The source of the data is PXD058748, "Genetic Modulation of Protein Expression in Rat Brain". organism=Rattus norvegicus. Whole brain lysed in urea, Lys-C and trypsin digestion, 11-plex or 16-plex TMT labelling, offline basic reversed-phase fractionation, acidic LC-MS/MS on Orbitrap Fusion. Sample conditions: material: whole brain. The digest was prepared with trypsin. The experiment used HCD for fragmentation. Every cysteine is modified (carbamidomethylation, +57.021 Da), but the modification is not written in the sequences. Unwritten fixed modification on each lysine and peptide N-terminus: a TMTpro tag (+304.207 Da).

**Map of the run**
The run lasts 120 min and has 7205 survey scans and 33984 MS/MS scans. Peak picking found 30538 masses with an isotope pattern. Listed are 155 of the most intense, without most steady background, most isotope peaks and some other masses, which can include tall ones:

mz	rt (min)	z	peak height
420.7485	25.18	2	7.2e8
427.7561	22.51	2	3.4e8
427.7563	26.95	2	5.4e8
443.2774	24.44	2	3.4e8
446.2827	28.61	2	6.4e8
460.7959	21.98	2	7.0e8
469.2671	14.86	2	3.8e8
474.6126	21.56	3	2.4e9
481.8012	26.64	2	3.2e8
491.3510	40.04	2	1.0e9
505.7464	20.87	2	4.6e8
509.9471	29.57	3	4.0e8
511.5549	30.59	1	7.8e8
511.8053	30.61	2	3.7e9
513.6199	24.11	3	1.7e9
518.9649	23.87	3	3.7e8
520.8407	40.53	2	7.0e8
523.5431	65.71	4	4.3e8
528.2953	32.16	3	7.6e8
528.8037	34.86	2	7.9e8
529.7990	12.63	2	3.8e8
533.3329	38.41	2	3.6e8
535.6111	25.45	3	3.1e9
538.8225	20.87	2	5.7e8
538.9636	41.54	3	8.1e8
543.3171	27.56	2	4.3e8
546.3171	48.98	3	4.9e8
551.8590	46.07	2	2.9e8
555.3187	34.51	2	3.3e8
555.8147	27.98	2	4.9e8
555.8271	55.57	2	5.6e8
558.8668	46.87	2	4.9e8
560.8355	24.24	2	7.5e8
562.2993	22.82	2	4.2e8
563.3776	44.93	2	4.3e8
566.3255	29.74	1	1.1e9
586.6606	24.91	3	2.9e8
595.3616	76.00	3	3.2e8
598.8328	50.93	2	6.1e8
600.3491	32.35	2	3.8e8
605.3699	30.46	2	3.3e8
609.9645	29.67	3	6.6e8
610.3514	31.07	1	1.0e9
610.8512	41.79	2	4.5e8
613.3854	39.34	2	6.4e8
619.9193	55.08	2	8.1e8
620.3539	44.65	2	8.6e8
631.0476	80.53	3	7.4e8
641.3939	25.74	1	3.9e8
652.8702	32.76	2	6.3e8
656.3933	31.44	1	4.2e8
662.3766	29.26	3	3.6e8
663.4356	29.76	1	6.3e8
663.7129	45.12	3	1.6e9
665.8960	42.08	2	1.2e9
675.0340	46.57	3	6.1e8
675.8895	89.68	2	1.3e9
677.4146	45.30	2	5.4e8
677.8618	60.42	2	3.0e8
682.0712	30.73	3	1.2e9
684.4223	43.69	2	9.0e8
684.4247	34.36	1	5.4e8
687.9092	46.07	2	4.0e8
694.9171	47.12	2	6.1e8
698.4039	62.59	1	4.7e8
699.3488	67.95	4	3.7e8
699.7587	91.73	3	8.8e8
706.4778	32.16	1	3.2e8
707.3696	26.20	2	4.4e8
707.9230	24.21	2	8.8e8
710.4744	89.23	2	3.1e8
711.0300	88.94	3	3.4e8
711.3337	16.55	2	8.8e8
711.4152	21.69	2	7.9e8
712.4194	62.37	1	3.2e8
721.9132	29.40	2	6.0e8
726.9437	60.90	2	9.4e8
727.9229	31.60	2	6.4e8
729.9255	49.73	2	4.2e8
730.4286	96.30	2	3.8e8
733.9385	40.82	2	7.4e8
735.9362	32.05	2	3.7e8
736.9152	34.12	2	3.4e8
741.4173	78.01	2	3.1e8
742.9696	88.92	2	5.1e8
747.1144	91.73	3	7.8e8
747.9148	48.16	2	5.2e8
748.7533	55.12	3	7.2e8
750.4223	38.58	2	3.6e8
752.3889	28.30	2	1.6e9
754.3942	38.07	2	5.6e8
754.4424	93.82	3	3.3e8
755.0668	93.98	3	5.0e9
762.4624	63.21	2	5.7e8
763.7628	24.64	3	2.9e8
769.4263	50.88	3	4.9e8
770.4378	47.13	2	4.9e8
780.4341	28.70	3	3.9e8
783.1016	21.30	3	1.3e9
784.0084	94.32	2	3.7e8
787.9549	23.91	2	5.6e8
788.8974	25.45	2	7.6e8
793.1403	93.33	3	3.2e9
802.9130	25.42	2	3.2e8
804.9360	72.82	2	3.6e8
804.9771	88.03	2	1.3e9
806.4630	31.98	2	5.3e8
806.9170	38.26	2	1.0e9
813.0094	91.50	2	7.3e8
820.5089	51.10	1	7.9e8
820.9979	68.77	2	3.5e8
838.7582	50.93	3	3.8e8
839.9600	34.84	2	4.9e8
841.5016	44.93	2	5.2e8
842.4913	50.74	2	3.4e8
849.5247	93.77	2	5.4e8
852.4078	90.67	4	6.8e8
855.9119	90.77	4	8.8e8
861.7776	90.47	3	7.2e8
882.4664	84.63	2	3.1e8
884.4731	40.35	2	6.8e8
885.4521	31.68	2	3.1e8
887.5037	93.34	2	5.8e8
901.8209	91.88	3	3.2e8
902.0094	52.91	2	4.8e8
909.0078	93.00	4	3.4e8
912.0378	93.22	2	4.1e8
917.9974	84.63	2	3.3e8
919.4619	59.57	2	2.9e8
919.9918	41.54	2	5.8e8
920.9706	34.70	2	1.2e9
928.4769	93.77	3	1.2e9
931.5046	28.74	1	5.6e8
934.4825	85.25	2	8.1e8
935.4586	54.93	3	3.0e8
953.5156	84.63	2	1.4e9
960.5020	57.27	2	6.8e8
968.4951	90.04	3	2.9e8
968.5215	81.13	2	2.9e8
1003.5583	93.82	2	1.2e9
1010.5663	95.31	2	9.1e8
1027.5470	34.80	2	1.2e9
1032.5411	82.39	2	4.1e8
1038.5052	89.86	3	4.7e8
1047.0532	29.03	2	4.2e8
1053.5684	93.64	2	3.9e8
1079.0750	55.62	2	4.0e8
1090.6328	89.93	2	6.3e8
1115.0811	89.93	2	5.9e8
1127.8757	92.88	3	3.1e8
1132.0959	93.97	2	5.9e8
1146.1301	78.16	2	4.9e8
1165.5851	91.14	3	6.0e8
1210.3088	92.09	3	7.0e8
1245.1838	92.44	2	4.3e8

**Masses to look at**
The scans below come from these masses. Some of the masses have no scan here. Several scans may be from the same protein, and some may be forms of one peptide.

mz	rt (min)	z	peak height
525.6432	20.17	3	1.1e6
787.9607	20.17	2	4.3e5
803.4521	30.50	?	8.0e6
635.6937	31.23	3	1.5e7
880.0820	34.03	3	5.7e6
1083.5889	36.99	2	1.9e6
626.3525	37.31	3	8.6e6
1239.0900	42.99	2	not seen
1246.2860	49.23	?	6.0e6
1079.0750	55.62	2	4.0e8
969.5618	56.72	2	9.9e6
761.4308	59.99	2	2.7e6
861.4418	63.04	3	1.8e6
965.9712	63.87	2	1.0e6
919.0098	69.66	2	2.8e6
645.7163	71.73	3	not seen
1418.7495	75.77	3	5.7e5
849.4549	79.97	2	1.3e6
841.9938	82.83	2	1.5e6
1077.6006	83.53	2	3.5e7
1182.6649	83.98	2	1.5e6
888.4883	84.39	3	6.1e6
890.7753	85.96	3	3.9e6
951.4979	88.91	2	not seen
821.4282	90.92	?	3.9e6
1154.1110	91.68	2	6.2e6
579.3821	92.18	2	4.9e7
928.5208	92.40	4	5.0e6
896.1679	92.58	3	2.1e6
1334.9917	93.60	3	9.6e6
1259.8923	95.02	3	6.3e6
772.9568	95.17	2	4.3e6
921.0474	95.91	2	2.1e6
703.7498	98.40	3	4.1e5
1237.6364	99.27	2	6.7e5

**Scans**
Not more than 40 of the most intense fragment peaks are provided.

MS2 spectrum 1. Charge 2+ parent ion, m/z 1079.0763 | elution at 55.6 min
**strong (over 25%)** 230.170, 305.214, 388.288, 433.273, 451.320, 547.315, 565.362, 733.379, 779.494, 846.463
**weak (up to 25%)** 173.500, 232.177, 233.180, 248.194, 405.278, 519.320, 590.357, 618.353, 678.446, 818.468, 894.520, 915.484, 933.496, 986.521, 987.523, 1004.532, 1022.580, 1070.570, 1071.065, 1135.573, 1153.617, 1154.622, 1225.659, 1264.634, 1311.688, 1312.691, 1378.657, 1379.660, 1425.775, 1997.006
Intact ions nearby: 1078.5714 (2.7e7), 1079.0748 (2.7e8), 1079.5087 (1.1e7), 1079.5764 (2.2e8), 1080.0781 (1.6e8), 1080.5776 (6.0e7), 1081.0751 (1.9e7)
Candidates, best first:
#1 QNADISAMQDTINK [almost certain]
Source protein: Neurofilament light polypeptide (Nefl, P19527)
Interpreted peaks:
451.320 → y1
565.362 → y2
678.446 → y3
779.494 → y4
894.520 → y5
1022.580 → y6
1153.617 → y7
1311.688 → y9
433.273 → b1
547.315 → b2
618.353 → b3
733.379 → b4
846.463 → b5
933.496 → b6
1004.532 → b7
1135.573 → b8
1378.657 → b10
915.484 → b6-H2O
986.521 → b7-H2O
405.278 → a1
519.320 → a2
590.357 → a3
818.468 → a5
1070.570 → parent-NH3++
305.214 → cleaved tag
987.523 → b7-H2O isotope
1071.065 → parent-NH3++ isotope
1154.622 → y7 isotope

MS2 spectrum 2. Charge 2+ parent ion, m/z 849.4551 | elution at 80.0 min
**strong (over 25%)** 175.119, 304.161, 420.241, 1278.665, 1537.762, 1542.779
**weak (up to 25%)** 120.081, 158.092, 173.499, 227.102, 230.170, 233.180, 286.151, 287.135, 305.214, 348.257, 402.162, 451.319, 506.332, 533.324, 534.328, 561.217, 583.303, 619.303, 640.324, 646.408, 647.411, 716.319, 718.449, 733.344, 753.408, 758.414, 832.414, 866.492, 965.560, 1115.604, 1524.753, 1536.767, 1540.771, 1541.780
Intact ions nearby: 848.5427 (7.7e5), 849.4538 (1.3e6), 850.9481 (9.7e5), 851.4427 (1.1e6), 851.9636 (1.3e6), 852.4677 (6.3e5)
Candidates, best first:
#1 DYGLLVNSLDER [almost certain]
Source protein: Transmembrane protein 132E (Tmem132e, A0A096MJF9)
Interpreted peaks:
175.119 → y1
304.161 → y2
619.303 → y5
733.344 → y6
832.414 → y7
1115.604 → y10
1278.665 → y11
420.241 → b1
583.303 → b2
640.324 → b3
753.408 → b4
866.492 → b5
965.560 → b6
158.092 → y1-NH3
286.151 → y2-H2O
287.135 → y2-NH3
402.162 → y3-NH3
716.319 → y6-NH3
305.214 → cleaved tag

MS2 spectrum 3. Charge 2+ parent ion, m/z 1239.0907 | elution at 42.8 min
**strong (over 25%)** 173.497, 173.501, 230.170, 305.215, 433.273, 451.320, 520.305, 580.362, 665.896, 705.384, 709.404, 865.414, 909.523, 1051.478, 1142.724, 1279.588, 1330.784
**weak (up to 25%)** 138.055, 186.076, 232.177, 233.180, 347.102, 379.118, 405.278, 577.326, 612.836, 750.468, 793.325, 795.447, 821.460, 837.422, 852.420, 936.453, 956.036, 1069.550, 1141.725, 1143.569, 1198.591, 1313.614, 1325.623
Candidates, best first:
#1 QSGQCADIDECSLEEK [almost certain]
Source protein: Protein disulfide isomerase Creld2 (Creld2, Q4G063)
Interpreted peaks:
451.320 → y1
580.362 → y2
709.404 → y3
909.523 → y5
1069.550 → y6
1198.591 → y7
1313.614 → y8
433.273 → b1
520.305 → b2
577.326 → b3
705.384 → b4
865.414 → b5
936.453 → b6
1051.478 → b7
1279.588 → b9
405.278 → a1
837.422 → a5
347.102 → internal-CAD
305.215 → cleaved tag

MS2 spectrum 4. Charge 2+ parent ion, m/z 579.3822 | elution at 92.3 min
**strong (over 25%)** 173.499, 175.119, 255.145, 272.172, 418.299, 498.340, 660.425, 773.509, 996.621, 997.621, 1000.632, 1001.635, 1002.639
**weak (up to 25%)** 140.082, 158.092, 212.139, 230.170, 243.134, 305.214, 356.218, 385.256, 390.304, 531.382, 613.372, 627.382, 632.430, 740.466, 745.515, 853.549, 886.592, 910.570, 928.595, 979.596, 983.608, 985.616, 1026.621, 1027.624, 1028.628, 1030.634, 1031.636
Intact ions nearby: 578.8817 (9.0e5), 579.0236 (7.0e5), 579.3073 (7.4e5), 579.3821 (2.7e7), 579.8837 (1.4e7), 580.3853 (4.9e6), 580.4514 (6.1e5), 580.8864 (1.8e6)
Candidates, best first:
#1 ILELIPR [less likely]
#2 LLELLPR [less likely]
#3 ILELLPR [less likely]
Mass alone cannot separate the I and L versions.
Source protein: Acetylcholine receptor subunit epsilon (Chrne, P09660)
Interpreted peaks (top candidate):
175.119 → y1
272.172 → y2
385.256 → y3
498.340 → y4
627.382 → y5
740.466 → y6
418.299 → b1
531.382 → b2
660.425 → b3
773.509 → b4
886.592 → b5
158.092 → y1-NH3
255.145 → y2-NH3
390.304 → a1
632.430 → a3
745.515 → a4
243.134 → internal-LE
356.218 → internal-LEL
305.214 → cleaved tag

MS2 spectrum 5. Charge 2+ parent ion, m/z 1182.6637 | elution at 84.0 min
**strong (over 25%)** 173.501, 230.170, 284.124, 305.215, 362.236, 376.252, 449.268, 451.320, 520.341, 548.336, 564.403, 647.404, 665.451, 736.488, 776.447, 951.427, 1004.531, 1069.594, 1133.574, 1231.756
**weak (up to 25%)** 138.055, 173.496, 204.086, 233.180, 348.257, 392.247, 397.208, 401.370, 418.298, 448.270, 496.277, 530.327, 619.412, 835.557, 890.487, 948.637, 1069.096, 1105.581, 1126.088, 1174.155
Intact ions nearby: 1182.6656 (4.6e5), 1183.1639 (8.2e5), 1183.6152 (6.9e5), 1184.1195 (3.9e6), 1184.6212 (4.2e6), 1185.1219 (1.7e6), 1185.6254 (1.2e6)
Candidates, best first:
#1 GSVVENNEPGELVATLK [almost certain]
Source protein: Protocadherin Fat 2 (Fat2, O88277)
Interpreted peaks:
451.320 → y1
564.403 → y2
665.451 → y3
736.488 → y4
835.557 → y5
948.637 → y6
1231.756 → y9
362.236 → b1
449.268 → b2
548.336 → b3
647.404 → b4
776.447 → b5
890.487 → b6
1004.531 → b7
1133.574 → b8
530.327 → b3-H2O
520.341 → a3
619.412 → a4
1105.581 → a8
1174.155 → parent-NH3++
284.124 → internal-EPG
397.208 → internal-PGEL
496.277 → internal-PGELV
305.215 → cleaved tag

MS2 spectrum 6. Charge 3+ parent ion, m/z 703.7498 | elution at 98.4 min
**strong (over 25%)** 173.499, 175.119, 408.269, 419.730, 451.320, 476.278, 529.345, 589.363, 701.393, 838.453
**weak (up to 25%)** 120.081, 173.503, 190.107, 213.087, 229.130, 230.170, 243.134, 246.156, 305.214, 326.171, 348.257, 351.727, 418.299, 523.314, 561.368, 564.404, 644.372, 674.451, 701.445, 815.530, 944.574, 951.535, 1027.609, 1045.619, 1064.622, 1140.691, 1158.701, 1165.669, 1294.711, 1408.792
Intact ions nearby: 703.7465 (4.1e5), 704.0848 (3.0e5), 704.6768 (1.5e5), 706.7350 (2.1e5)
Candidates, best first:
#1 GNLLLETLLHGDGLIAR [almost certain]
Source protein: KIAA0825 homolog (Kiaa0825, A0A8I6G599)
Interpreted peaks:
175.119 → y1
246.156 → y2
529.345 → y5
644.372 → y6
701.393 → y7
838.453 → y8
419.730 → y8++
951.535 → y9
1064.622 → y10
1165.669 → y11
1294.711 → y12
476.278 → b2
589.363 → b3
815.530 → b5
944.574 → b6
1045.619 → b7
1158.701 → b8
229.130 → y2-NH3
1027.609 → b7-H2O
1140.691 → b8-H2O
561.368 → a3
243.134 → internal-LE
305.214 → cleaved tag

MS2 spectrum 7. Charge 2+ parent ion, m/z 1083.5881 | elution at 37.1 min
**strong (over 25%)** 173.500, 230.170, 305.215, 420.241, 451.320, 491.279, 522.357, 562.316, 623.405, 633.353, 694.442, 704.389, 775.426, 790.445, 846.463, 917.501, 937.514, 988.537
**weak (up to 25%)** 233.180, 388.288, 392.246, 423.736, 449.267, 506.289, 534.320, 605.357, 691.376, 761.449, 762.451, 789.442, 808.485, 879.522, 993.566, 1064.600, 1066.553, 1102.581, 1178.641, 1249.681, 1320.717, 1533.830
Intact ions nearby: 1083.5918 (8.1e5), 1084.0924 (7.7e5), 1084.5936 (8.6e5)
Candidates, best first:
#1 DAAAAAAAANANANATAK [almost certain]
Source protein: ubiquitinyl hydrolase 1 (Otud7a, A0ABK0LYK0)
Interpreted peaks:
451.320 → y1
522.357 → y2
623.405 → y3
694.442 → y4
808.485 → y5
879.522 → y6
993.566 → y7
1064.600 → y8
1178.641 → y9
1249.681 → y10
1320.717 → y11
1533.830 → y14
420.241 → b1
491.279 → b2
562.316 → b3
633.353 → b4
704.389 → b5
775.426 → b6
846.463 → b7
917.501 → b8
988.537 → b9
1102.581 → b10
392.246 → a1
534.320 → a3
605.357 → a4
305.215 → cleaved tag

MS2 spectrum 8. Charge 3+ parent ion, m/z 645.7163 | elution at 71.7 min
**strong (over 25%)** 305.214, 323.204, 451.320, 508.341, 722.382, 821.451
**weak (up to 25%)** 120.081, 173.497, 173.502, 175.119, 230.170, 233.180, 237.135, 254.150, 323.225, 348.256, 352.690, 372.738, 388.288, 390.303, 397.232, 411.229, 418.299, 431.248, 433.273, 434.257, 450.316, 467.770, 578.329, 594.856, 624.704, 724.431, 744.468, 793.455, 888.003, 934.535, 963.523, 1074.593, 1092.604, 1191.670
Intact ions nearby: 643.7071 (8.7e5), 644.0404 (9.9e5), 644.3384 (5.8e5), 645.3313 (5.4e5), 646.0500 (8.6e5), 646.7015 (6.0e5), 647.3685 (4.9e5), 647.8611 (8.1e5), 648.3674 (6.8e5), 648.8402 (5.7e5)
Candidates, best first:
#1 LCSGVLGTVVHGK [almost certain]
Source protein: Mitochondrial carrier 2 (Mtch2, A0A8I6AK45)
Interpreted peaks:
451.320 → y1
508.341 → y2
323.204 → y3++
744.468 → y4
372.738 → y4++
418.299 → b1
578.329 → b2
722.382 → b4
821.451 → b5
934.535 → b6
1092.604 → b8
1191.670 → b9
1074.593 → b8-H2O
390.303 → a1
793.455 → a5
237.135 → internal-VH
305.214 → cleaved tag

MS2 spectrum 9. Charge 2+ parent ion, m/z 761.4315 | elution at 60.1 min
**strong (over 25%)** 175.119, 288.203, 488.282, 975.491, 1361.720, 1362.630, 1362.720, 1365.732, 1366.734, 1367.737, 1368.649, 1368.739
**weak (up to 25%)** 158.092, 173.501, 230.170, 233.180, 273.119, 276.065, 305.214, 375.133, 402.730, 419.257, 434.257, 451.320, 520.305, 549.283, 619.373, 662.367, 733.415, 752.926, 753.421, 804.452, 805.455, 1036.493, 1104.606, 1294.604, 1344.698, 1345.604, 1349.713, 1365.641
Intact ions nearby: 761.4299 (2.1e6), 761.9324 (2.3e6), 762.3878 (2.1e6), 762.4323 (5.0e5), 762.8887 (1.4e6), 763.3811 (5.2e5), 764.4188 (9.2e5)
Candidates, best first:
#1 NTVNALTSELR [almost certain]
Source protein: Ciliary rootlet coiled-coil, rootletin (Crocc, A0A8I5ZN13)
Interpreted peaks:
175.119 → y1
288.203 → y2
419.257 → b1
520.305 → b2
619.373 → b3
733.415 → b4
804.452 → b5
158.092 → y1-NH3
305.214 → cleaved tag

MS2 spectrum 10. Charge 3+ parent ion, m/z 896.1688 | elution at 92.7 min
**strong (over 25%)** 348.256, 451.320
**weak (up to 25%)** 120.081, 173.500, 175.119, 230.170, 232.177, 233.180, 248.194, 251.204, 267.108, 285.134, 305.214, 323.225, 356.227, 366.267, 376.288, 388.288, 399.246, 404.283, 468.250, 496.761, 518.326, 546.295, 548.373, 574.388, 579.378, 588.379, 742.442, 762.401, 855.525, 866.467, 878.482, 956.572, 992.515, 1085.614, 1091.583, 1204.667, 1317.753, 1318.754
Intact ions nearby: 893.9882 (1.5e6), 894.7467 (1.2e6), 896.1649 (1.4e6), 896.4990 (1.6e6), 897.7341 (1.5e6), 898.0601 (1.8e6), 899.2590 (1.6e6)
Candidates, best first:
#1 VNSCIGGVILFHETLYQK [almost certain]
Source protein: Fructose-bisphosphate aldolase (Aldoart2, Q6AY07)
Interpreted peaks:
451.320 → y1
579.378 → y2
742.442 → y3
855.525 → y4
956.572 → y5
1085.614 → y6
404.283 → b1
518.326 → b2
992.515 → b7
1091.583 → b8
1204.667 → b9
1317.753 → b10
376.288 → a1
120.081 → immonium F
305.214 → cleaved tag
1318.754 → b10 isotope

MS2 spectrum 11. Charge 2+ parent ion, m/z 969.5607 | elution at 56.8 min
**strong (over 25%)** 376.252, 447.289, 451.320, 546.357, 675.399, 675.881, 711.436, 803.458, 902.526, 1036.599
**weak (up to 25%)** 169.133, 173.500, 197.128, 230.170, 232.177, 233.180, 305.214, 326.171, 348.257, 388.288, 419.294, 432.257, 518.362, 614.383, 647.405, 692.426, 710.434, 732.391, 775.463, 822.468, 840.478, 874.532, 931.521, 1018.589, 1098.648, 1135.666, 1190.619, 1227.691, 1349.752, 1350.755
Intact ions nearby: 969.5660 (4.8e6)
Candidates, best first:
#1 AAVEQVPVEPYK [almost certain]
Source protein: 2-oxoisovalerate dehydrogenase subunit beta, mitochondrial (Bckdhb, P35738)
Interpreted peaks:
451.320 → y1
614.383 → y2
711.436 → y3
840.478 → y4
1036.599 → y6
1135.666 → y7
376.252 → b1
447.289 → b2
546.357 → b3
675.399 → b4
803.458 → b5
902.526 → b6
1098.648 → b8
1227.691 → b9
822.468 → y4-H2O
1018.589 → y6-H2O
348.257 → a1
419.294 → a2
518.362 → a3
647.405 → a4
775.463 → a5
874.532 → a6
169.133 → internal-VP-CO
197.128 → internal-VP
326.171 → internal-PVE
305.214 → cleaved tag

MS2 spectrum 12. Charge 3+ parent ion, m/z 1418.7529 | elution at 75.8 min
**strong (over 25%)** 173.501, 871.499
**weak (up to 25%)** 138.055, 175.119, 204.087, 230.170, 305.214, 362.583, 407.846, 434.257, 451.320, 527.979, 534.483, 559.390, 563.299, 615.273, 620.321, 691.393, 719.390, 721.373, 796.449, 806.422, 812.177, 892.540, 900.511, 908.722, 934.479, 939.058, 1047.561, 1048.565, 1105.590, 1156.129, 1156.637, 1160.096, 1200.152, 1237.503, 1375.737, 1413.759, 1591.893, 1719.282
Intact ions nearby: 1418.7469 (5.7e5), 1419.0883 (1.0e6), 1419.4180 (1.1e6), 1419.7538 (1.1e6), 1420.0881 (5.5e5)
Candidates, best first:
#1 EEGVSQLGLGTPSAPESPGKPVSGVQGNDPGISLTQR [highly likely]
Source protein: Tankyrase 1 binding protein 1 (Tnks1bp1, D3ZF26)
Interpreted peaks:
175.119 → y1
871.499 → y8
721.373 → y14++
1156.129 → y20++
434.257 → b1
563.299 → b2
620.321 → b3
719.390 → b4
806.422 → b5
934.479 → b6
1047.561 → b7
1375.737 → b11
691.393 → a4
900.511 → internal-PESPGK
305.214 → cleaved tag
1048.565 → b7 isotope
1156.637 → y20++ isotope

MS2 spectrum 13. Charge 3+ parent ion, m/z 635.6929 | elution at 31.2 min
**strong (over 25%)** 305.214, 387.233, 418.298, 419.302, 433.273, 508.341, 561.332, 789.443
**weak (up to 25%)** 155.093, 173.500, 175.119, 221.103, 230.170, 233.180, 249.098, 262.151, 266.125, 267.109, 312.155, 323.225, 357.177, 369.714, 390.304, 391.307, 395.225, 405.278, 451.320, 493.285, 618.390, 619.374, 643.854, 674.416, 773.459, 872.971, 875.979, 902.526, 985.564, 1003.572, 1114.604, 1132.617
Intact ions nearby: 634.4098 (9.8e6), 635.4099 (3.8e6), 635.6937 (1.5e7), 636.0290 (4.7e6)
Candidates, best first:
#1 QQLDLTEHQGK [almost certain]
Source protein: Golgin A3 (Golga3, D3ZLD5)
Interpreted peaks:
451.320 → y1
508.341 → y2
773.459 → y4
387.233 → y4++
433.273 → b1
561.332 → b2
674.416 → b3
789.443 → b4
902.526 → b5
1003.572 → b6
1132.617 → b7
618.390 → y3-H2O
619.374 → y3-NH3
985.564 → b6-H2O
1114.604 → b7-H2O
405.278 → a1
249.098 → internal-EH-H2O
266.125 → internal-HQ
267.109 → internal-EH
357.177 → internal-QLD
305.214 → cleaved tag

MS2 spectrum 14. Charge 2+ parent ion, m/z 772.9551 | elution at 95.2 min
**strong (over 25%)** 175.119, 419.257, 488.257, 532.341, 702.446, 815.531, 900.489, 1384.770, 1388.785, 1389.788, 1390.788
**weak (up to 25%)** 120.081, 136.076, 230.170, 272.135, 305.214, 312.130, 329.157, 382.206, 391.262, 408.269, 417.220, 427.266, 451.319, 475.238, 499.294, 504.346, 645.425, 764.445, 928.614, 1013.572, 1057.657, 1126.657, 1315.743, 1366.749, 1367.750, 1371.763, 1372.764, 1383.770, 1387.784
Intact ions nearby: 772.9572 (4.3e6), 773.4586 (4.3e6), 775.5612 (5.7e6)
Candidates, best first:
#1 NLLGLLEAAGNR [almost certain]
Source protein: Gastrin-releasing peptide (Grp, P24393)
Interpreted peaks:
175.119 → y1
417.220 → y4
488.257 → y5
900.489 → y9
1013.572 → y10
1126.657 → y11
419.257 → b1
532.341 → b2
645.425 → b3
702.446 → b4
815.531 → b5
928.614 → b6
1057.657 → b7
272.135 → y2-NH3
329.157 → y3-NH3
391.262 → a1
504.346 → a2
764.445 → parent-NH3++
305.214 → cleaved tag

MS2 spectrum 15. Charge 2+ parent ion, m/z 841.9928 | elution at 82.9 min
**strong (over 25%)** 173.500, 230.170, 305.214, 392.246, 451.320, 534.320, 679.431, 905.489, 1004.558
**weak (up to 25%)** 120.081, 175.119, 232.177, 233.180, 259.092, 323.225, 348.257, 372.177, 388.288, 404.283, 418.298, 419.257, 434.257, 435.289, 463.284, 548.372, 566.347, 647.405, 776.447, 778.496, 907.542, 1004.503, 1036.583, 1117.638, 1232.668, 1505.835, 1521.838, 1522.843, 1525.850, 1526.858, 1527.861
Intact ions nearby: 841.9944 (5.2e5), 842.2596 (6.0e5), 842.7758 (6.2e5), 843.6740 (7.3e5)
Candidates, best first:
#1 SAALEEVLDK [almost certain]
Source protein: Exportin-4 (Xpo4, A0ABK0LER7)
Interpreted peaks:
451.320 → y1
566.347 → y2
679.431 → y3
778.496 → y4
907.542 → y5
1036.583 → y6
392.246 → b1
463.284 → b2
534.320 → b3
647.405 → b4
776.447 → b5
905.489 → b6
1004.558 → b7
1117.638 → b8
1232.668 → b9
435.289 → a2
259.092 → internal-EE
372.177 → internal-LEE
305.214 → cleaved tag

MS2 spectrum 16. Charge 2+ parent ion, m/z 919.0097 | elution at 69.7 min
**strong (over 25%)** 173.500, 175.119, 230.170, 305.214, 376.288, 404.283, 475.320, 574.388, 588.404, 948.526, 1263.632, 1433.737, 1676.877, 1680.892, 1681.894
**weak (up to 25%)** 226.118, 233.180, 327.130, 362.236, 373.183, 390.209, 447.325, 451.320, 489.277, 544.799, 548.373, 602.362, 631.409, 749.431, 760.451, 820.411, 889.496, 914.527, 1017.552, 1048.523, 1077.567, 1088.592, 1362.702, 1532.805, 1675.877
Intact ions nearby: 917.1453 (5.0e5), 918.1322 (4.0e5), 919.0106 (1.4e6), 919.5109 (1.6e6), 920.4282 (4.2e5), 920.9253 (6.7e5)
Candidates, best first:
#1 VAVGEEQAFLVNTR [almost certain]
Source protein: Filamin-C (Flnc, D3ZHA0)
Interpreted peaks:
175.119 → y1
390.209 → y3
489.277 → y4
602.362 → y5
749.431 → y6
948.526 → y8
1077.567 → y9
1263.632 → y11
1362.702 → y12
1433.737 → y13
404.283 → b1
475.320 → b2
574.388 → b3
631.409 → b4
760.451 → b5
889.496 → b6
1017.552 → b7
1088.592 → b8
373.183 → y3-NH3
376.288 → a1
447.325 → a2
305.214 → cleaved tag

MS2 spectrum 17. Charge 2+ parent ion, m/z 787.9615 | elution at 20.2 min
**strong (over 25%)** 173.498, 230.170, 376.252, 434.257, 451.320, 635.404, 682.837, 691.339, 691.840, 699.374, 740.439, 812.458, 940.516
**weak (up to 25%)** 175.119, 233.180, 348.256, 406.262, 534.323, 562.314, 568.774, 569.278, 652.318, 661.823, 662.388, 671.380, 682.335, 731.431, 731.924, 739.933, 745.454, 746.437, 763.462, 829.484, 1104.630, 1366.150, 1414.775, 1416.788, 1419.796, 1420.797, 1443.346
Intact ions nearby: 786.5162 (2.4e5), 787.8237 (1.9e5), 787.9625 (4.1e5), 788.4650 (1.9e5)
Candidates, best first:
#1 EQHLQPSK [almost certain]
Source protein: Semaphorin-4A (Sema4a, A6J676)
Interpreted peaks:
451.320 → y1
635.404 → y3
763.462 → y4
434.257 → b1
562.314 → b2
699.374 → b3
812.458 → b4
940.516 → b5
745.454 → y4-H2O
746.437 → y4-NH3
406.262 → a1
534.323 → a2
671.380 → a3

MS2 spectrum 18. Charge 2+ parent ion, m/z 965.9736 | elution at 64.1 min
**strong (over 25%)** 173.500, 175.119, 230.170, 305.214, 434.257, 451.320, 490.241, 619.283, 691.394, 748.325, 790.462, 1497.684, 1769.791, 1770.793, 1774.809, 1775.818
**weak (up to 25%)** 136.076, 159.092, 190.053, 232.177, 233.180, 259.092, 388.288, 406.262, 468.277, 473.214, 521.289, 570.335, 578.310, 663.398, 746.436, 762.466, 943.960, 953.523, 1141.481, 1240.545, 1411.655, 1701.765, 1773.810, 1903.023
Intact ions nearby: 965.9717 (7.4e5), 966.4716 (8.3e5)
Candidates, best first:
#1 ESGLVYTEEEWER [almost certain]
Source protein: ubiquitinyl hydrolase 1 (Otud7a, A0ABK0LYK0)
Interpreted peaks:
175.119 → y1
490.241 → y3
619.283 → y4
748.325 → y5
1141.481 → y8
1240.545 → y9
1497.684 → y12
434.257 → b1
521.289 → b2
578.310 → b3
691.394 → b4
790.462 → b5
953.523 → b6
473.214 → y3-NH3
406.262 → a1
663.398 → a4
762.466 → a5
259.092 → internal-EE
136.076 → immonium Y
159.092 → immonium W
305.214 → cleaved tag

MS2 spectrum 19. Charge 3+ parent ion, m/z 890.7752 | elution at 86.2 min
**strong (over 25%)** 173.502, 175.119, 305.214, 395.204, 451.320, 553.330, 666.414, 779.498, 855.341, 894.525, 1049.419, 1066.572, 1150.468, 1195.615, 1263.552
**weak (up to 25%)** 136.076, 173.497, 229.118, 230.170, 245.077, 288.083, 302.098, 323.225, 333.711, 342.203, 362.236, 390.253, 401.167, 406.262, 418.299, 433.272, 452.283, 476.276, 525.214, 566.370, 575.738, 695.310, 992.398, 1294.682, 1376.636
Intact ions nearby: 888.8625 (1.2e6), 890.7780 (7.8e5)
Candidates, best first:
#1 TFLLDGDEVIITGHCQGDGYR [almost certain]
Source protein: Fumarylacetoacetase (Fah, P25093)
Interpreted peaks:
175.119 → y1
395.204 → y3
695.310 → y6
855.341 → y7
992.398 → y8
1049.419 → y9
525.214 → y9++
1150.468 → y10
575.738 → y10++
1263.552 → y11
1376.636 → y12
406.262 → b1
553.330 → b2
666.414 → b3
779.498 → b4
894.525 → b5
1066.572 → b7
1195.615 → b8
1294.682 → b9
229.118 → internal-LD
245.077 → internal-DE
288.083 → internal-DGD
302.098 → internal-GDE
342.203 → internal-LLD
401.167 → internal-LDGD
136.076 → immonium Y
305.214 → cleaved tag

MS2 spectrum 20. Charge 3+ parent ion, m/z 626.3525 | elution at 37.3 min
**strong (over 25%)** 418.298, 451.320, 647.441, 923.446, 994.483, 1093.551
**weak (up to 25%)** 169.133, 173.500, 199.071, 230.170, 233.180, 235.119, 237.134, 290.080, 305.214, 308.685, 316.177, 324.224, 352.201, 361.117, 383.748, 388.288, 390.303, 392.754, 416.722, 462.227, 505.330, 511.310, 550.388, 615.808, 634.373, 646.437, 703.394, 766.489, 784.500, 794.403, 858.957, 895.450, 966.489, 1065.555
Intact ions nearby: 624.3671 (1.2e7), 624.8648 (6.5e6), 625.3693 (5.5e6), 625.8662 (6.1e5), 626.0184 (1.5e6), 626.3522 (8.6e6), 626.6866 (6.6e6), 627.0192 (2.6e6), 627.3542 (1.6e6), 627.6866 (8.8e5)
Candidates, best first:
#1 ISECEAVHPVK [almost certain]
Source protein: Malonyl-CoA decarboxylase, mitochondrial (Mlycd, Q920F5)
Interpreted peaks:
451.320 → y1
550.388 → y2
647.441 → y3
324.224 → y3++
784.500 → y4
392.754 → y4++
418.298 → b1
505.330 → b2
634.373 → b3
794.403 → b4
923.446 → b5
994.483 → b6
1093.551 → b7
615.808 → b8++
766.489 → y4-H2O
390.303 → a1
895.450 → a5
966.489 → a6
1065.555 → a7
235.119 → internal-HP
237.134 → internal-VH
290.080 → internal-EC
361.117 → internal-CEA
305.214 → cleaved tag

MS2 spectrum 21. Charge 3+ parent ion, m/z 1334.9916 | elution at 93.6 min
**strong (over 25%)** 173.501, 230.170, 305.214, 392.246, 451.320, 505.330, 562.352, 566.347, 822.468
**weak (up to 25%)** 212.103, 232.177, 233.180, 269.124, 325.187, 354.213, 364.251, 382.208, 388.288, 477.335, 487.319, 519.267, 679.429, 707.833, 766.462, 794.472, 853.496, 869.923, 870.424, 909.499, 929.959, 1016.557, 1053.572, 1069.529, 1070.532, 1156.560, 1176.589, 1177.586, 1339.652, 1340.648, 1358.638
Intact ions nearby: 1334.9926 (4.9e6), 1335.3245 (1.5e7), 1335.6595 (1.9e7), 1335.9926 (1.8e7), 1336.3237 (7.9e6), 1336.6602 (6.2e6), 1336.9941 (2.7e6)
Candidates, best first:
#1 SLGPYSCSSNGPNLFFIHGPNLYCYSSIDK [almost certain]
Source protein: Hemopexin (Hpx, P20059)
Interpreted peaks:
451.320 → y1
566.347 → y2
679.429 → y3
766.462 → y4
853.496 → y5
1016.557 → y6
1176.589 → y7
1339.652 → y8
392.246 → b1
505.330 → b2
562.352 → b3
822.468 → b5
909.499 → b6
1069.529 → b7
1156.560 → b8
487.319 → b2-H2O
364.251 → a1
477.335 → a2
794.472 → a5
212.103 → internal-PN
269.124 → internal-NGP
325.187 → internal-PNL
382.208 → internal-GPNL
305.214 → cleaved tag
1070.532 → b7 isotope
1177.586 → y7 isotope
1340.648 → y8 isotope

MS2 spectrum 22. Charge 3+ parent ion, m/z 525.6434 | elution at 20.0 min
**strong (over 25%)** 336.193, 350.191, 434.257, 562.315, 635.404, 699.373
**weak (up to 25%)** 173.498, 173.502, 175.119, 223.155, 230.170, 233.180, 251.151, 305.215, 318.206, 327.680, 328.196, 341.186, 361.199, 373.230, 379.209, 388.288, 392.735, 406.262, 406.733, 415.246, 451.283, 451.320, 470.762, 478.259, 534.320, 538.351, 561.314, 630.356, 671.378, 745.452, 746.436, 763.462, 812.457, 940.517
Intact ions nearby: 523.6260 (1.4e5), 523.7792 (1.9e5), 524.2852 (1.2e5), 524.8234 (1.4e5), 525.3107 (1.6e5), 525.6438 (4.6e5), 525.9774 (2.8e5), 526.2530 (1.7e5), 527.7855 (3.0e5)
The same neutral mass as scan 17, at another charge and at about the same time. Recurring here: that scan's b1, b2, b3, b4, b5, y1, y3 and y4.
Candidates, best first:
#1 EQHLQPSK [almost certain]
Source protein: Semaphorin-4A (Sema4a, A6J676)
Interpreted peaks:
451.320 → y1
538.351 → y2
635.404 → y3
318.206 → y3++
763.462 → y4
434.257 → b1
562.315 → b2
699.373 → b3
350.191 → b3++
812.457 → b4
406.733 → b4++
940.517 → b5
470.762 → b5++
745.452 → y4-H2O
746.436 → y4-NH3
373.230 → y4-H2O++
341.186 → b3-H2O++
406.262 → a1
534.320 → a2
671.378 → a3
223.155 → internal-HL-CO
251.151 → internal-HL
379.209 → internal-QHL
305.215 → cleaved tag

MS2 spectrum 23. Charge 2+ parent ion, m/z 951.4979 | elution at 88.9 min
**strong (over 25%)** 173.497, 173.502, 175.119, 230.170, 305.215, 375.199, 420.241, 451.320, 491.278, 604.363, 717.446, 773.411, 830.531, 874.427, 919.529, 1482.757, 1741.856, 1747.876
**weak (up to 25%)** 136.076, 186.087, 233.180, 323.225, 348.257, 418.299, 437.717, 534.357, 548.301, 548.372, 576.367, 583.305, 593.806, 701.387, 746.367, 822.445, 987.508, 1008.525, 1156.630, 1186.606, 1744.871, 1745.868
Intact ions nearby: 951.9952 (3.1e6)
Candidates, best first:
#1 DYYQLQAVLEAER [almost certain]
Source protein: Rho-associated protein kinase 1 (Rock1, Q63644)
Interpreted peaks:
175.119 → y1
375.199 → y3
1156.630 → y10
1482.757 → y12
420.241 → b1
583.305 → b2
746.367 → b3
874.427 → b4
987.508 → b5
1186.606 → b7
136.076 → immonium Y
305.215 → cleaved tag

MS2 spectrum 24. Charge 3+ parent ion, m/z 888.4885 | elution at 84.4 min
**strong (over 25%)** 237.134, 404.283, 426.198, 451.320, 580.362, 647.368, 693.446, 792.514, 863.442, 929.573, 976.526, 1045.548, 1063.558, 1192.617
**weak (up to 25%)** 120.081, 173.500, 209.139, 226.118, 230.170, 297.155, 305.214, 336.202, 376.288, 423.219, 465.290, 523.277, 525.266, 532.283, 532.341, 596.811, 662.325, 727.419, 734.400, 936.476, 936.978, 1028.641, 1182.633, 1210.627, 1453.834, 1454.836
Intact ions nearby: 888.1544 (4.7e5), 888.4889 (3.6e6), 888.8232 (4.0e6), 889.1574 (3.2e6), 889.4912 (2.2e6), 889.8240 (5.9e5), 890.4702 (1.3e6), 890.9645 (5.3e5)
Candidates, best first:
#1 VQDSEISFPAGAEVHVLEK [almost certain]
Source protein: SH3 and PX domains 2A (Sh3pxd2a, A0ABK0LP68)
Interpreted peaks:
451.320 → y1
580.362 → y2
693.446 → y3
792.514 → y4
929.573 → y5
465.290 → y5++
1028.641 → y6
1453.834 → y11
727.419 → y11++
404.283 → b1
532.341 → b2
647.368 → b3
734.400 → b4
863.442 → b5
976.526 → b6
1063.558 → b7
1210.627 → b8
936.476 → b15++
1045.548 → b7-H2O
1192.617 → b8-H2O
376.288 → a1
1182.633 → a8
209.139 → internal-VH-CO
226.118 → internal-PAG
237.134 → internal-VH
297.155 → internal-PAGA
336.202 → internal-VHV
426.198 → internal-PAGAE
525.266 → internal-PAGAEV
120.081 → immonium F
305.214 → cleaved tag
936.978 → b15++ isotope
1454.836 → y11 isotope

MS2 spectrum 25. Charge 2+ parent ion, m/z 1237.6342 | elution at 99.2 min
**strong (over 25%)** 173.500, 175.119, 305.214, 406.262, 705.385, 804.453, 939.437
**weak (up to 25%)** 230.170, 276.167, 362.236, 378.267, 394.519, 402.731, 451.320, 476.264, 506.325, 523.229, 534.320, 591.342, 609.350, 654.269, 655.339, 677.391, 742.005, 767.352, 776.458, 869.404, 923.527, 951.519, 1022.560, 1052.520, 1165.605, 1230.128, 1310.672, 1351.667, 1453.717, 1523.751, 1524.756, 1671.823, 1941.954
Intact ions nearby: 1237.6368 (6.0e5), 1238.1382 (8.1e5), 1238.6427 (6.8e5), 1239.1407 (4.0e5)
Candidates, best first:
#1 TQGNVFATDAILATLMSCTR [almost certain]
Source protein: Eukaryotic translation initiation factor 3 subunit D (Eif3d, Q6AYK8)
Interpreted peaks:
175.119 → y1
276.167 → y2
523.229 → y4
654.269 → y5
767.352 → y6
939.437 → y8
1052.520 → y9
1165.605 → y10
1351.667 → y12
1523.751 → y14
406.262 → b1
534.320 → b2
591.342 → b3
705.385 → b4
804.453 → b5
951.519 → b6
1022.560 → b7
378.267 → a1
506.325 → a2
677.391 → a4
776.458 → a5
923.527 → a6
305.214 → cleaved tag
1524.756 → y14 isotope

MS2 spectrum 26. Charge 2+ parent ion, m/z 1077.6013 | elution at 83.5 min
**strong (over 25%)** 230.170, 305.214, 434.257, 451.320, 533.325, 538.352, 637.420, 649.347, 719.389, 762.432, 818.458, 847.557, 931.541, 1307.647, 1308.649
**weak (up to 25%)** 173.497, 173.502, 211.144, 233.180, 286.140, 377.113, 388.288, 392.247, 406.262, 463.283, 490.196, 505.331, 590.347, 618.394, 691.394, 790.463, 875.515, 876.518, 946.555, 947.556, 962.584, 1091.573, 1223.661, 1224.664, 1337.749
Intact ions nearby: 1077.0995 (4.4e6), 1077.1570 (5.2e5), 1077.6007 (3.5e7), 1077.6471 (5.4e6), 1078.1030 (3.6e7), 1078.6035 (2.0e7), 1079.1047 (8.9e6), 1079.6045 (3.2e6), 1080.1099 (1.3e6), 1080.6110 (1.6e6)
Candidates, best first:
#1 EVGEVLCTDPLVSK [almost certain]
Source protein: Succinate-semialdehyde dehydrogenase, mitochondrial (Aldh5a1, P51650)
Interpreted peaks:
451.320 → y1
538.352 → y2
637.420 → y3
847.557 → y5
962.584 → y6
1223.661 → y8
434.257 → b1
533.325 → b2
590.347 → b3
719.389 → b4
818.458 → b5
931.541 → b6
1091.573 → b7
1307.647 → b9
406.262 → a1
505.331 → a2
691.394 → a4
790.463 → a5
211.144 → internal-PL
286.140 → internal-VGE
377.113 → internal-CTD
490.196 → internal-LCTD
305.214 → cleaved tag
1224.664 → y8 isotope
1308.649 → b9 isotope

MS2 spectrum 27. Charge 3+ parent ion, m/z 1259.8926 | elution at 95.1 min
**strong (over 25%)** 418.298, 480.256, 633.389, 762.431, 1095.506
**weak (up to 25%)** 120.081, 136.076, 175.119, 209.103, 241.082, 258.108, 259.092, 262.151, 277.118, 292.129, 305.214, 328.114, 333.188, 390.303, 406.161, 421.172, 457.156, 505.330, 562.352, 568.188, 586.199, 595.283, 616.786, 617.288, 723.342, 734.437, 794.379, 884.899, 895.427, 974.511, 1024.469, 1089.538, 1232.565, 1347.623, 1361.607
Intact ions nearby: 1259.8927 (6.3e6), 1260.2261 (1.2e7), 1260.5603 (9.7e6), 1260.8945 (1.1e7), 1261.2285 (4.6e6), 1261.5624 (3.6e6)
Candidates, best first:
#1 LSGAEPDDEEYQEFEEMLEHAETAQDFASR [almost certain]
Source protein: Vacuole membrane protein 1 (Vmp1, Q91ZQ0)
Interpreted peaks:
175.119 → y1
262.151 → y2
333.188 → y3
480.256 → y4
595.283 → y5
723.342 → y6
794.379 → y7
895.427 → y8
1024.469 → y9
1095.506 → y10
1232.565 → y11
616.786 → y11++
1361.607 → y12
418.298 → b1
505.330 → b2
562.352 → b3
633.389 → b4
762.431 → b5
974.511 → b7
1089.538 → b8
1347.623 → b10
390.303 → a1
734.437 → a5
209.103 → internal-HA
241.082 → internal-EE-H2O
258.108 → internal-QE
259.092 → internal-EE
277.118 → internal-EF
292.129 → internal-YQ
328.114 → internal-PDD
406.161 → internal-EFE
421.172 → internal-EYQ
457.156 → internal-EPDD
586.199 → internal-PDDEE
120.081 → immonium F
136.076 → immonium Y
305.214 → cleaved tag
617.288 → y11++ isotope

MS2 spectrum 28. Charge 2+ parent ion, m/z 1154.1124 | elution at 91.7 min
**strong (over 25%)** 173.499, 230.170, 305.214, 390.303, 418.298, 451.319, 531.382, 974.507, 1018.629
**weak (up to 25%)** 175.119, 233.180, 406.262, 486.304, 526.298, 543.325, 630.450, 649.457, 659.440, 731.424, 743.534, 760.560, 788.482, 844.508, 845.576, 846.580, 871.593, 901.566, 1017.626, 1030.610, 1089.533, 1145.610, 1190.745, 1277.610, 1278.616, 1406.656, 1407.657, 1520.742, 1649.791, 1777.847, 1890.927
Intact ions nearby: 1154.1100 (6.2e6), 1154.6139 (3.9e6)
Candidates, best first:
#1 ILQEIESTDTACVGPTLR [almost certain]
Source protein: Exocyst complex component 6 (Exoc6, O54923)
Interpreted peaks:
175.119 → y1
486.304 → y4
543.325 → y5
974.507 → y9
1089.533 → y10
1277.610 → y12
1406.656 → y13
418.298 → b1
531.382 → b2
659.440 → b3
788.482 → b4
901.566 → b5
1030.610 → b6
526.298 → y5-NH3
390.303 → a1
305.214 → cleaved tag
1407.657 → y13 isotope

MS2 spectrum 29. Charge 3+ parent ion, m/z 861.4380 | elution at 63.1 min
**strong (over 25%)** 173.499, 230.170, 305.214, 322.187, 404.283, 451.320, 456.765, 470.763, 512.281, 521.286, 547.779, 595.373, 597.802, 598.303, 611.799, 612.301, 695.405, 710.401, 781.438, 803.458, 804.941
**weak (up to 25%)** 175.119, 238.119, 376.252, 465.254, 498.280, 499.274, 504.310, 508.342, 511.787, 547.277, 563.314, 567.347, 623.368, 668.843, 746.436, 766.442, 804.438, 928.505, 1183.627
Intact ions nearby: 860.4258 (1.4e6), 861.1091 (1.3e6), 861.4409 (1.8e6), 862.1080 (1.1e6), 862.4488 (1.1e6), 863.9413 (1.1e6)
Candidates, best first:
#1 VYQAEM(+15.99)DELPSAFADGSK [almost certain]
Source protein: Repulsive guidance molecule BMP co-receptor a (Rgma, D4A188)
Interpreted peaks:
451.320 → y1
595.373 → y3
710.401 → y4
781.438 → y5
928.505 → y6
1183.627 → y9
404.283 → b1
567.347 → b2
695.405 → b3
766.442 → b4
305.214 → cleaved tag

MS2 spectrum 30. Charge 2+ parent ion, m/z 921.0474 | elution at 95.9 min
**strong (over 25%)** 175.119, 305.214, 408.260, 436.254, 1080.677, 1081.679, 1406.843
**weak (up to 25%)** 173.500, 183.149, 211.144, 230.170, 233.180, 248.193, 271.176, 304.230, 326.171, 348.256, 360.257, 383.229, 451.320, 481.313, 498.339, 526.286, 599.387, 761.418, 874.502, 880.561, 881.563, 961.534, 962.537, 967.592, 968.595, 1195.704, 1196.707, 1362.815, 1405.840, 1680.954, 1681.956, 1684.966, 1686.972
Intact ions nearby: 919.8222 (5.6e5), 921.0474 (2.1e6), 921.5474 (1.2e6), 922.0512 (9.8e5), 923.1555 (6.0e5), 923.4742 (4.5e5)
Candidates, best first:
#1 MPLDLSPLATPIIR [almost certain]
Source protein: Cyclic AMP-dependent transcription factor ATF-2 (Atf2, Q00969)
Interpreted peaks:
175.119 → y1
498.339 → y4
599.387 → y5
880.561 → y8
967.592 → y9
1080.677 → y10
1195.704 → y11
1405.840 → y13
436.254 → b1
761.418 → b4
874.502 → b5
961.534 → b6
271.176 → y2-NH3
481.313 → y4-NH3
408.260 → a1
183.149 → internal-PL-CO
211.144 → internal-PL
326.171 → internal-PLD
383.229 → internal-PLAT
526.286 → internal-PLDLS
305.214 → cleaved tag

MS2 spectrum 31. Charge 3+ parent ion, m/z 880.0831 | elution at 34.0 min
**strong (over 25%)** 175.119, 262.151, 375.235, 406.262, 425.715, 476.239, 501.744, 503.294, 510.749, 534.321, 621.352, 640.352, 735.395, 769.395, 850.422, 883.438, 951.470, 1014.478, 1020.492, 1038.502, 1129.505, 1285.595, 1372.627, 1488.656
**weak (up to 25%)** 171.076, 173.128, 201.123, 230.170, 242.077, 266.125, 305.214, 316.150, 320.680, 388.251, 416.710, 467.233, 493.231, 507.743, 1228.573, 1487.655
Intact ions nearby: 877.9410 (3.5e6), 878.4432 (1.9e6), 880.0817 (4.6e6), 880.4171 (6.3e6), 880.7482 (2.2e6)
Candidates, best first:
#1 TQSNDTSLDSGVDMNEHQLSR [almost certain]
Source protein: Family with sequence similarity 171, member B (Fam171b, D3ZTG3)
Interpreted peaks:
175.119 → y1
262.151 → y2
375.235 → y3
503.294 → y4
640.352 → y5
320.680 → y5++
769.395 → y6
883.438 → y7
1014.478 → y8
507.743 → y8++
1129.505 → y9
1228.573 → y10
1285.595 → y11
1372.627 → y12
1487.655 → y13
406.262 → b1
534.321 → b2
621.352 → b3
735.395 → b4
850.422 → b5
951.470 → b6
1038.502 → b7
1020.492 → b7-H2O
173.128 → internal-SL-CO
201.123 → internal-SL
266.125 → internal-HQ
316.150 → internal-SLD
305.214 → cleaved tag
1488.656 → y13 isotope

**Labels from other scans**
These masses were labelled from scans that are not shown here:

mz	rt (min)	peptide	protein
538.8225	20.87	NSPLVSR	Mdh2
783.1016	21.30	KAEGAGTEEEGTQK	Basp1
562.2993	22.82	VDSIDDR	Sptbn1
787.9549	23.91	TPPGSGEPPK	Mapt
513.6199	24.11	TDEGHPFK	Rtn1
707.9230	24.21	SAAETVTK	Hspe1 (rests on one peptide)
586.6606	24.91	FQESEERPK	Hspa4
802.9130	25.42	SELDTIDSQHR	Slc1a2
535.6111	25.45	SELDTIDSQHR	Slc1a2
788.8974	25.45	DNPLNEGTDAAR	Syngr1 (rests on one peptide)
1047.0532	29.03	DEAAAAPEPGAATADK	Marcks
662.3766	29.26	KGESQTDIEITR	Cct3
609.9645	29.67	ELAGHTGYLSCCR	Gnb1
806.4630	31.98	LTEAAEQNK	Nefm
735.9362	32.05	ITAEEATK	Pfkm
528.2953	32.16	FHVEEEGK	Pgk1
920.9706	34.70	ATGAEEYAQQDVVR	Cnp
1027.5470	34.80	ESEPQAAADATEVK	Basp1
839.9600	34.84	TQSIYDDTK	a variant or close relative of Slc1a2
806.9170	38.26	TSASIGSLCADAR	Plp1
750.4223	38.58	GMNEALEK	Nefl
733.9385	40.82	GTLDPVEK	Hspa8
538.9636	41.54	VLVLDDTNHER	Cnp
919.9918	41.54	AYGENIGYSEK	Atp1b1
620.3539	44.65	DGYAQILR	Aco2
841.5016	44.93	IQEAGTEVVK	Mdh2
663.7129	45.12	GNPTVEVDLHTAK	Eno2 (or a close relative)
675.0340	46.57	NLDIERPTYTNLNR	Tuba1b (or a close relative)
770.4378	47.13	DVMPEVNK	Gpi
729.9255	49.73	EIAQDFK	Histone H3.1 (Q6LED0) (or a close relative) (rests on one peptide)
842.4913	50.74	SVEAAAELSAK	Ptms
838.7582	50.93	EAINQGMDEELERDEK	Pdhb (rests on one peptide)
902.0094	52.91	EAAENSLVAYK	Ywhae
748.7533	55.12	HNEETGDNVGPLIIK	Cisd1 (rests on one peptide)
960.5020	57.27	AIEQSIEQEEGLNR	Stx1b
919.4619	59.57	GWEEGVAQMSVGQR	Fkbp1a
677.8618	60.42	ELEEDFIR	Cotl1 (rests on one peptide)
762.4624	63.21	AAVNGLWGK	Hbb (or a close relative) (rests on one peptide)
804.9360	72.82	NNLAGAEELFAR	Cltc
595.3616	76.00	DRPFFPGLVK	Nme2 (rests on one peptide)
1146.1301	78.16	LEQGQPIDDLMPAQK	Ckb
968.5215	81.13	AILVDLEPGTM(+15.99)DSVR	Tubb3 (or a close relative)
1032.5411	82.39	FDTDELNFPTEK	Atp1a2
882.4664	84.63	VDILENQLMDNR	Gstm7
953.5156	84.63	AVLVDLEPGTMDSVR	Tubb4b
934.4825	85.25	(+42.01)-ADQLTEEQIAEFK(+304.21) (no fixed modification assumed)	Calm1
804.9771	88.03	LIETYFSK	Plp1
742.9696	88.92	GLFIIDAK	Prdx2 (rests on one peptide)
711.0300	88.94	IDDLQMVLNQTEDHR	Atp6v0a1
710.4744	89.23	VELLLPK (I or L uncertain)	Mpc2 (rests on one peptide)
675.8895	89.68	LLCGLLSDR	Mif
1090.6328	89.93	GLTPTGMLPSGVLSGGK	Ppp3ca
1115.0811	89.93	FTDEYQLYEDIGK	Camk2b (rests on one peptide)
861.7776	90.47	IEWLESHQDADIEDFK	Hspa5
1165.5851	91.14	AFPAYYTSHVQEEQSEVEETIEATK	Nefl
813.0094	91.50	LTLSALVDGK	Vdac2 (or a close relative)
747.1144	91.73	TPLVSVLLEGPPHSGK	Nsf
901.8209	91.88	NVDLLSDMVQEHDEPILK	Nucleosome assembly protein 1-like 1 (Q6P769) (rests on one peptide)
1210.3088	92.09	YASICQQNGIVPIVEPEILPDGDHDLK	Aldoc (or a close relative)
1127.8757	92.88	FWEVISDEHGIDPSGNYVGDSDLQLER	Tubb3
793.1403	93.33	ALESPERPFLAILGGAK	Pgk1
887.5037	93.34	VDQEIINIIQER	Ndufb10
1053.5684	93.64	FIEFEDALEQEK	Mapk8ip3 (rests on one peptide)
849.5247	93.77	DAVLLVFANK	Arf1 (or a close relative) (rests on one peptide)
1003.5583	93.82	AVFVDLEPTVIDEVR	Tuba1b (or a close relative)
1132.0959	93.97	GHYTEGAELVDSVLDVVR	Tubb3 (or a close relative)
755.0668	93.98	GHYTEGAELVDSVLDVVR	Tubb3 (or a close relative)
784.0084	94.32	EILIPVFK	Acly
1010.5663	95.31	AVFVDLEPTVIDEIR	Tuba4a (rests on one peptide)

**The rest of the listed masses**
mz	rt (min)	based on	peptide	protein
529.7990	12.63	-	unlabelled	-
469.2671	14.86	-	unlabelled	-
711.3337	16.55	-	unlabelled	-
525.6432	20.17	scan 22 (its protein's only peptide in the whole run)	EQHLQPSK	Sema4a (rests on one peptide)
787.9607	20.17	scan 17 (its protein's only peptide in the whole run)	EQHLQPSK	Sema4a (rests on one peptide)
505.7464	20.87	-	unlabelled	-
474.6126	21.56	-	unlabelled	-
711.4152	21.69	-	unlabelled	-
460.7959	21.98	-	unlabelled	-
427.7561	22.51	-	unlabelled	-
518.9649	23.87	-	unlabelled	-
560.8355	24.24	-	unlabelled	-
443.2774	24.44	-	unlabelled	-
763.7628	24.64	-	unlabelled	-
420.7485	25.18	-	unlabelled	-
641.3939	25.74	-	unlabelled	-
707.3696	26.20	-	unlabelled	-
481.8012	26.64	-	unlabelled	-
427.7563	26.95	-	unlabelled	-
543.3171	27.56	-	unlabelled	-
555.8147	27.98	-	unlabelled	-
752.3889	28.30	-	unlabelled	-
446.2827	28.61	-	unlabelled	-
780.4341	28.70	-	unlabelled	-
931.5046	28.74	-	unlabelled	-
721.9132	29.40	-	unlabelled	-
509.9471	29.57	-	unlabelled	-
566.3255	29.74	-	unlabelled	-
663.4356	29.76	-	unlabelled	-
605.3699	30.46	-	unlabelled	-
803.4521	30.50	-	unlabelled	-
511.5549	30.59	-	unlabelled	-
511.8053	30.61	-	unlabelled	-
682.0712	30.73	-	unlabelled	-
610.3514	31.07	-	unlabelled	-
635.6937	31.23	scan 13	QQLDLTEHQGK	Golga3
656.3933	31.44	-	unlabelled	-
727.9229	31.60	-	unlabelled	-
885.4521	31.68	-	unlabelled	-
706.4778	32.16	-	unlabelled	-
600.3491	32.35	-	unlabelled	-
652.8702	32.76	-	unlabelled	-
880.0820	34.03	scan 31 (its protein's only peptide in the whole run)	TQSNDTSLDSGVDMNEHQLSR	Fam171b (rests on one peptide)
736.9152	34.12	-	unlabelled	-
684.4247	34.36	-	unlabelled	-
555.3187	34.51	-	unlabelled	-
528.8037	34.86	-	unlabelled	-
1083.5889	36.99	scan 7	DAAAAAAAANANANATAK	Otud7a
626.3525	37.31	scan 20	ISECEAVHPVK	Mlycd
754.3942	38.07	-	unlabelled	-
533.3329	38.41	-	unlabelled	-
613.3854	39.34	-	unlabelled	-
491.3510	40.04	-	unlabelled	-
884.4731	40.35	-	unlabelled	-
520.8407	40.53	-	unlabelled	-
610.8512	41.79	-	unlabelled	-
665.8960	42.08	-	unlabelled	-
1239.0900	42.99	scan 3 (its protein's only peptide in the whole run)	QSGQCADIDECSLEEK	Creld2 (rests on one peptide)
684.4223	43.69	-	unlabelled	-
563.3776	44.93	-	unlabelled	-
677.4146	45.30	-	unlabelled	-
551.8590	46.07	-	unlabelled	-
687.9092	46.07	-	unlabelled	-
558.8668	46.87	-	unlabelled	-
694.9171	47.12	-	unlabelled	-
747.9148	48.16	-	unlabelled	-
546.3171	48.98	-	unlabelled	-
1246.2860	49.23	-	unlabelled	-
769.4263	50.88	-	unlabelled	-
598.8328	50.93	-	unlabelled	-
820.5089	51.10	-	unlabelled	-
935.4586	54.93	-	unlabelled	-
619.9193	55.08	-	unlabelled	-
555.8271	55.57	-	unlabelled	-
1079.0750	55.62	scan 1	QNADISAMQDTINK	Nefl
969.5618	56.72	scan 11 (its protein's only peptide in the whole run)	AAVEQVPVEPYK	Bckdhb (rests on one peptide)
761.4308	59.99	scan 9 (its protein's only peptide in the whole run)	NTVNALTSELR	Crocc (rests on one peptide)
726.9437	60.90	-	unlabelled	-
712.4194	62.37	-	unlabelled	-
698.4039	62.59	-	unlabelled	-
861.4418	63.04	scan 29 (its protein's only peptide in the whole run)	VYQAEM(+15.99)DELPSAFADGSK	Rgma (rests on one peptide)
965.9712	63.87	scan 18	ESGLVYTEEEWER	Otud7a
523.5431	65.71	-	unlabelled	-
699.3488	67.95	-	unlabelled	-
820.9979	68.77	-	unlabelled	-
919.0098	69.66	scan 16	VAVGEEQAFLVNTR	Flnc
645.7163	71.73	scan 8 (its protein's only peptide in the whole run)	LCSGVLGTVVHGK	Mtch2 (rests on one peptide)
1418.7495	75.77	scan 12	EEGVSQLGLGTPSAPESPGKPVSGVQGNDPGISLTQR	Tnks1bp1
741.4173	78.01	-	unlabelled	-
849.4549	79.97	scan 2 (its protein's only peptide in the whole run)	DYGLLVNSLDER	Tmem132e (rests on one peptide)
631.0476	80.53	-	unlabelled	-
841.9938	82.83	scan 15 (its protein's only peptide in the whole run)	SAALEEVLDK	Xpo4 (rests on one peptide)
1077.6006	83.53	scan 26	EVGEVLCTDPLVSK	Aldh5a1
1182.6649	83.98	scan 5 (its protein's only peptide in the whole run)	GSVVENNEPGELVATLK	Fat2 (rests on one peptide)
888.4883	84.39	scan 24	VQDSEISFPAGAEVHVLEK	Sh3pxd2a
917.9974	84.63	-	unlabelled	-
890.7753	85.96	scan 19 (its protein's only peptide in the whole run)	TFLLDGDEVIITGHCQGDGYR	Fah (rests on one peptide)
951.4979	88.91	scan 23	DYYQLQAVLEAER	Rock1
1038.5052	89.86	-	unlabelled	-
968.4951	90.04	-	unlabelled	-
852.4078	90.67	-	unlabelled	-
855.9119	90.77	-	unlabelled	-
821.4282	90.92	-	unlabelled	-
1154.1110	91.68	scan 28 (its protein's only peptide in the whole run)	ILQEIESTDTACVGPTLR	Exoc6 (rests on one peptide)
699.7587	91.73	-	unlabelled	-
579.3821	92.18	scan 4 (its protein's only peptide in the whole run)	ILELIPR (I or L uncertain)	Chrne (rests on one peptide)
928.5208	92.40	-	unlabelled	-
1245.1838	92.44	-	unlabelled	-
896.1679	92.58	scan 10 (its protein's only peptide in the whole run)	VNSCIGGVILFHETLYQK	Aldoart2 (rests on one peptide)
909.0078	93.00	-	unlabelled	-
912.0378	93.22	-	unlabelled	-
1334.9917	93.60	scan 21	SLGPYSCSSNGPNLFFIHGPNLYCYSSIDK	Hpx
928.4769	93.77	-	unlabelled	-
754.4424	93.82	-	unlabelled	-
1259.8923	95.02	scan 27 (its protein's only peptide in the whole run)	LSGAEPDDEEYQEFEEMLEHAETAQDFASR	Vmp1 (rests on one peptide)
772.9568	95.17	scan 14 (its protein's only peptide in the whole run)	NLLGLLEAAGNR	Grp (rests on one peptide)
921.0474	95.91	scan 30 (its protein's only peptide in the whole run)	MPLDLSPLATPIIR	Atf2 (rests on one peptide)
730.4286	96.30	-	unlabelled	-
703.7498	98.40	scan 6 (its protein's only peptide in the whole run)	GNLLLETLLHGDGLIAR	KIAA0825 homolog (A0A8I6G599) (rests on one peptide)
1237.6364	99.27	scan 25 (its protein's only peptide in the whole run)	TQGNVFATDAILATLMSCTR	Eif3d (rests on one peptide)

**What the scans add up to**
- Scans 7 and 18: 2 peptides of ubiquitinyl hydrolase 1 (Otud7a, A0ABK0LYK0). These scans cover residues 262-274 and 685-702 of its 937 residues.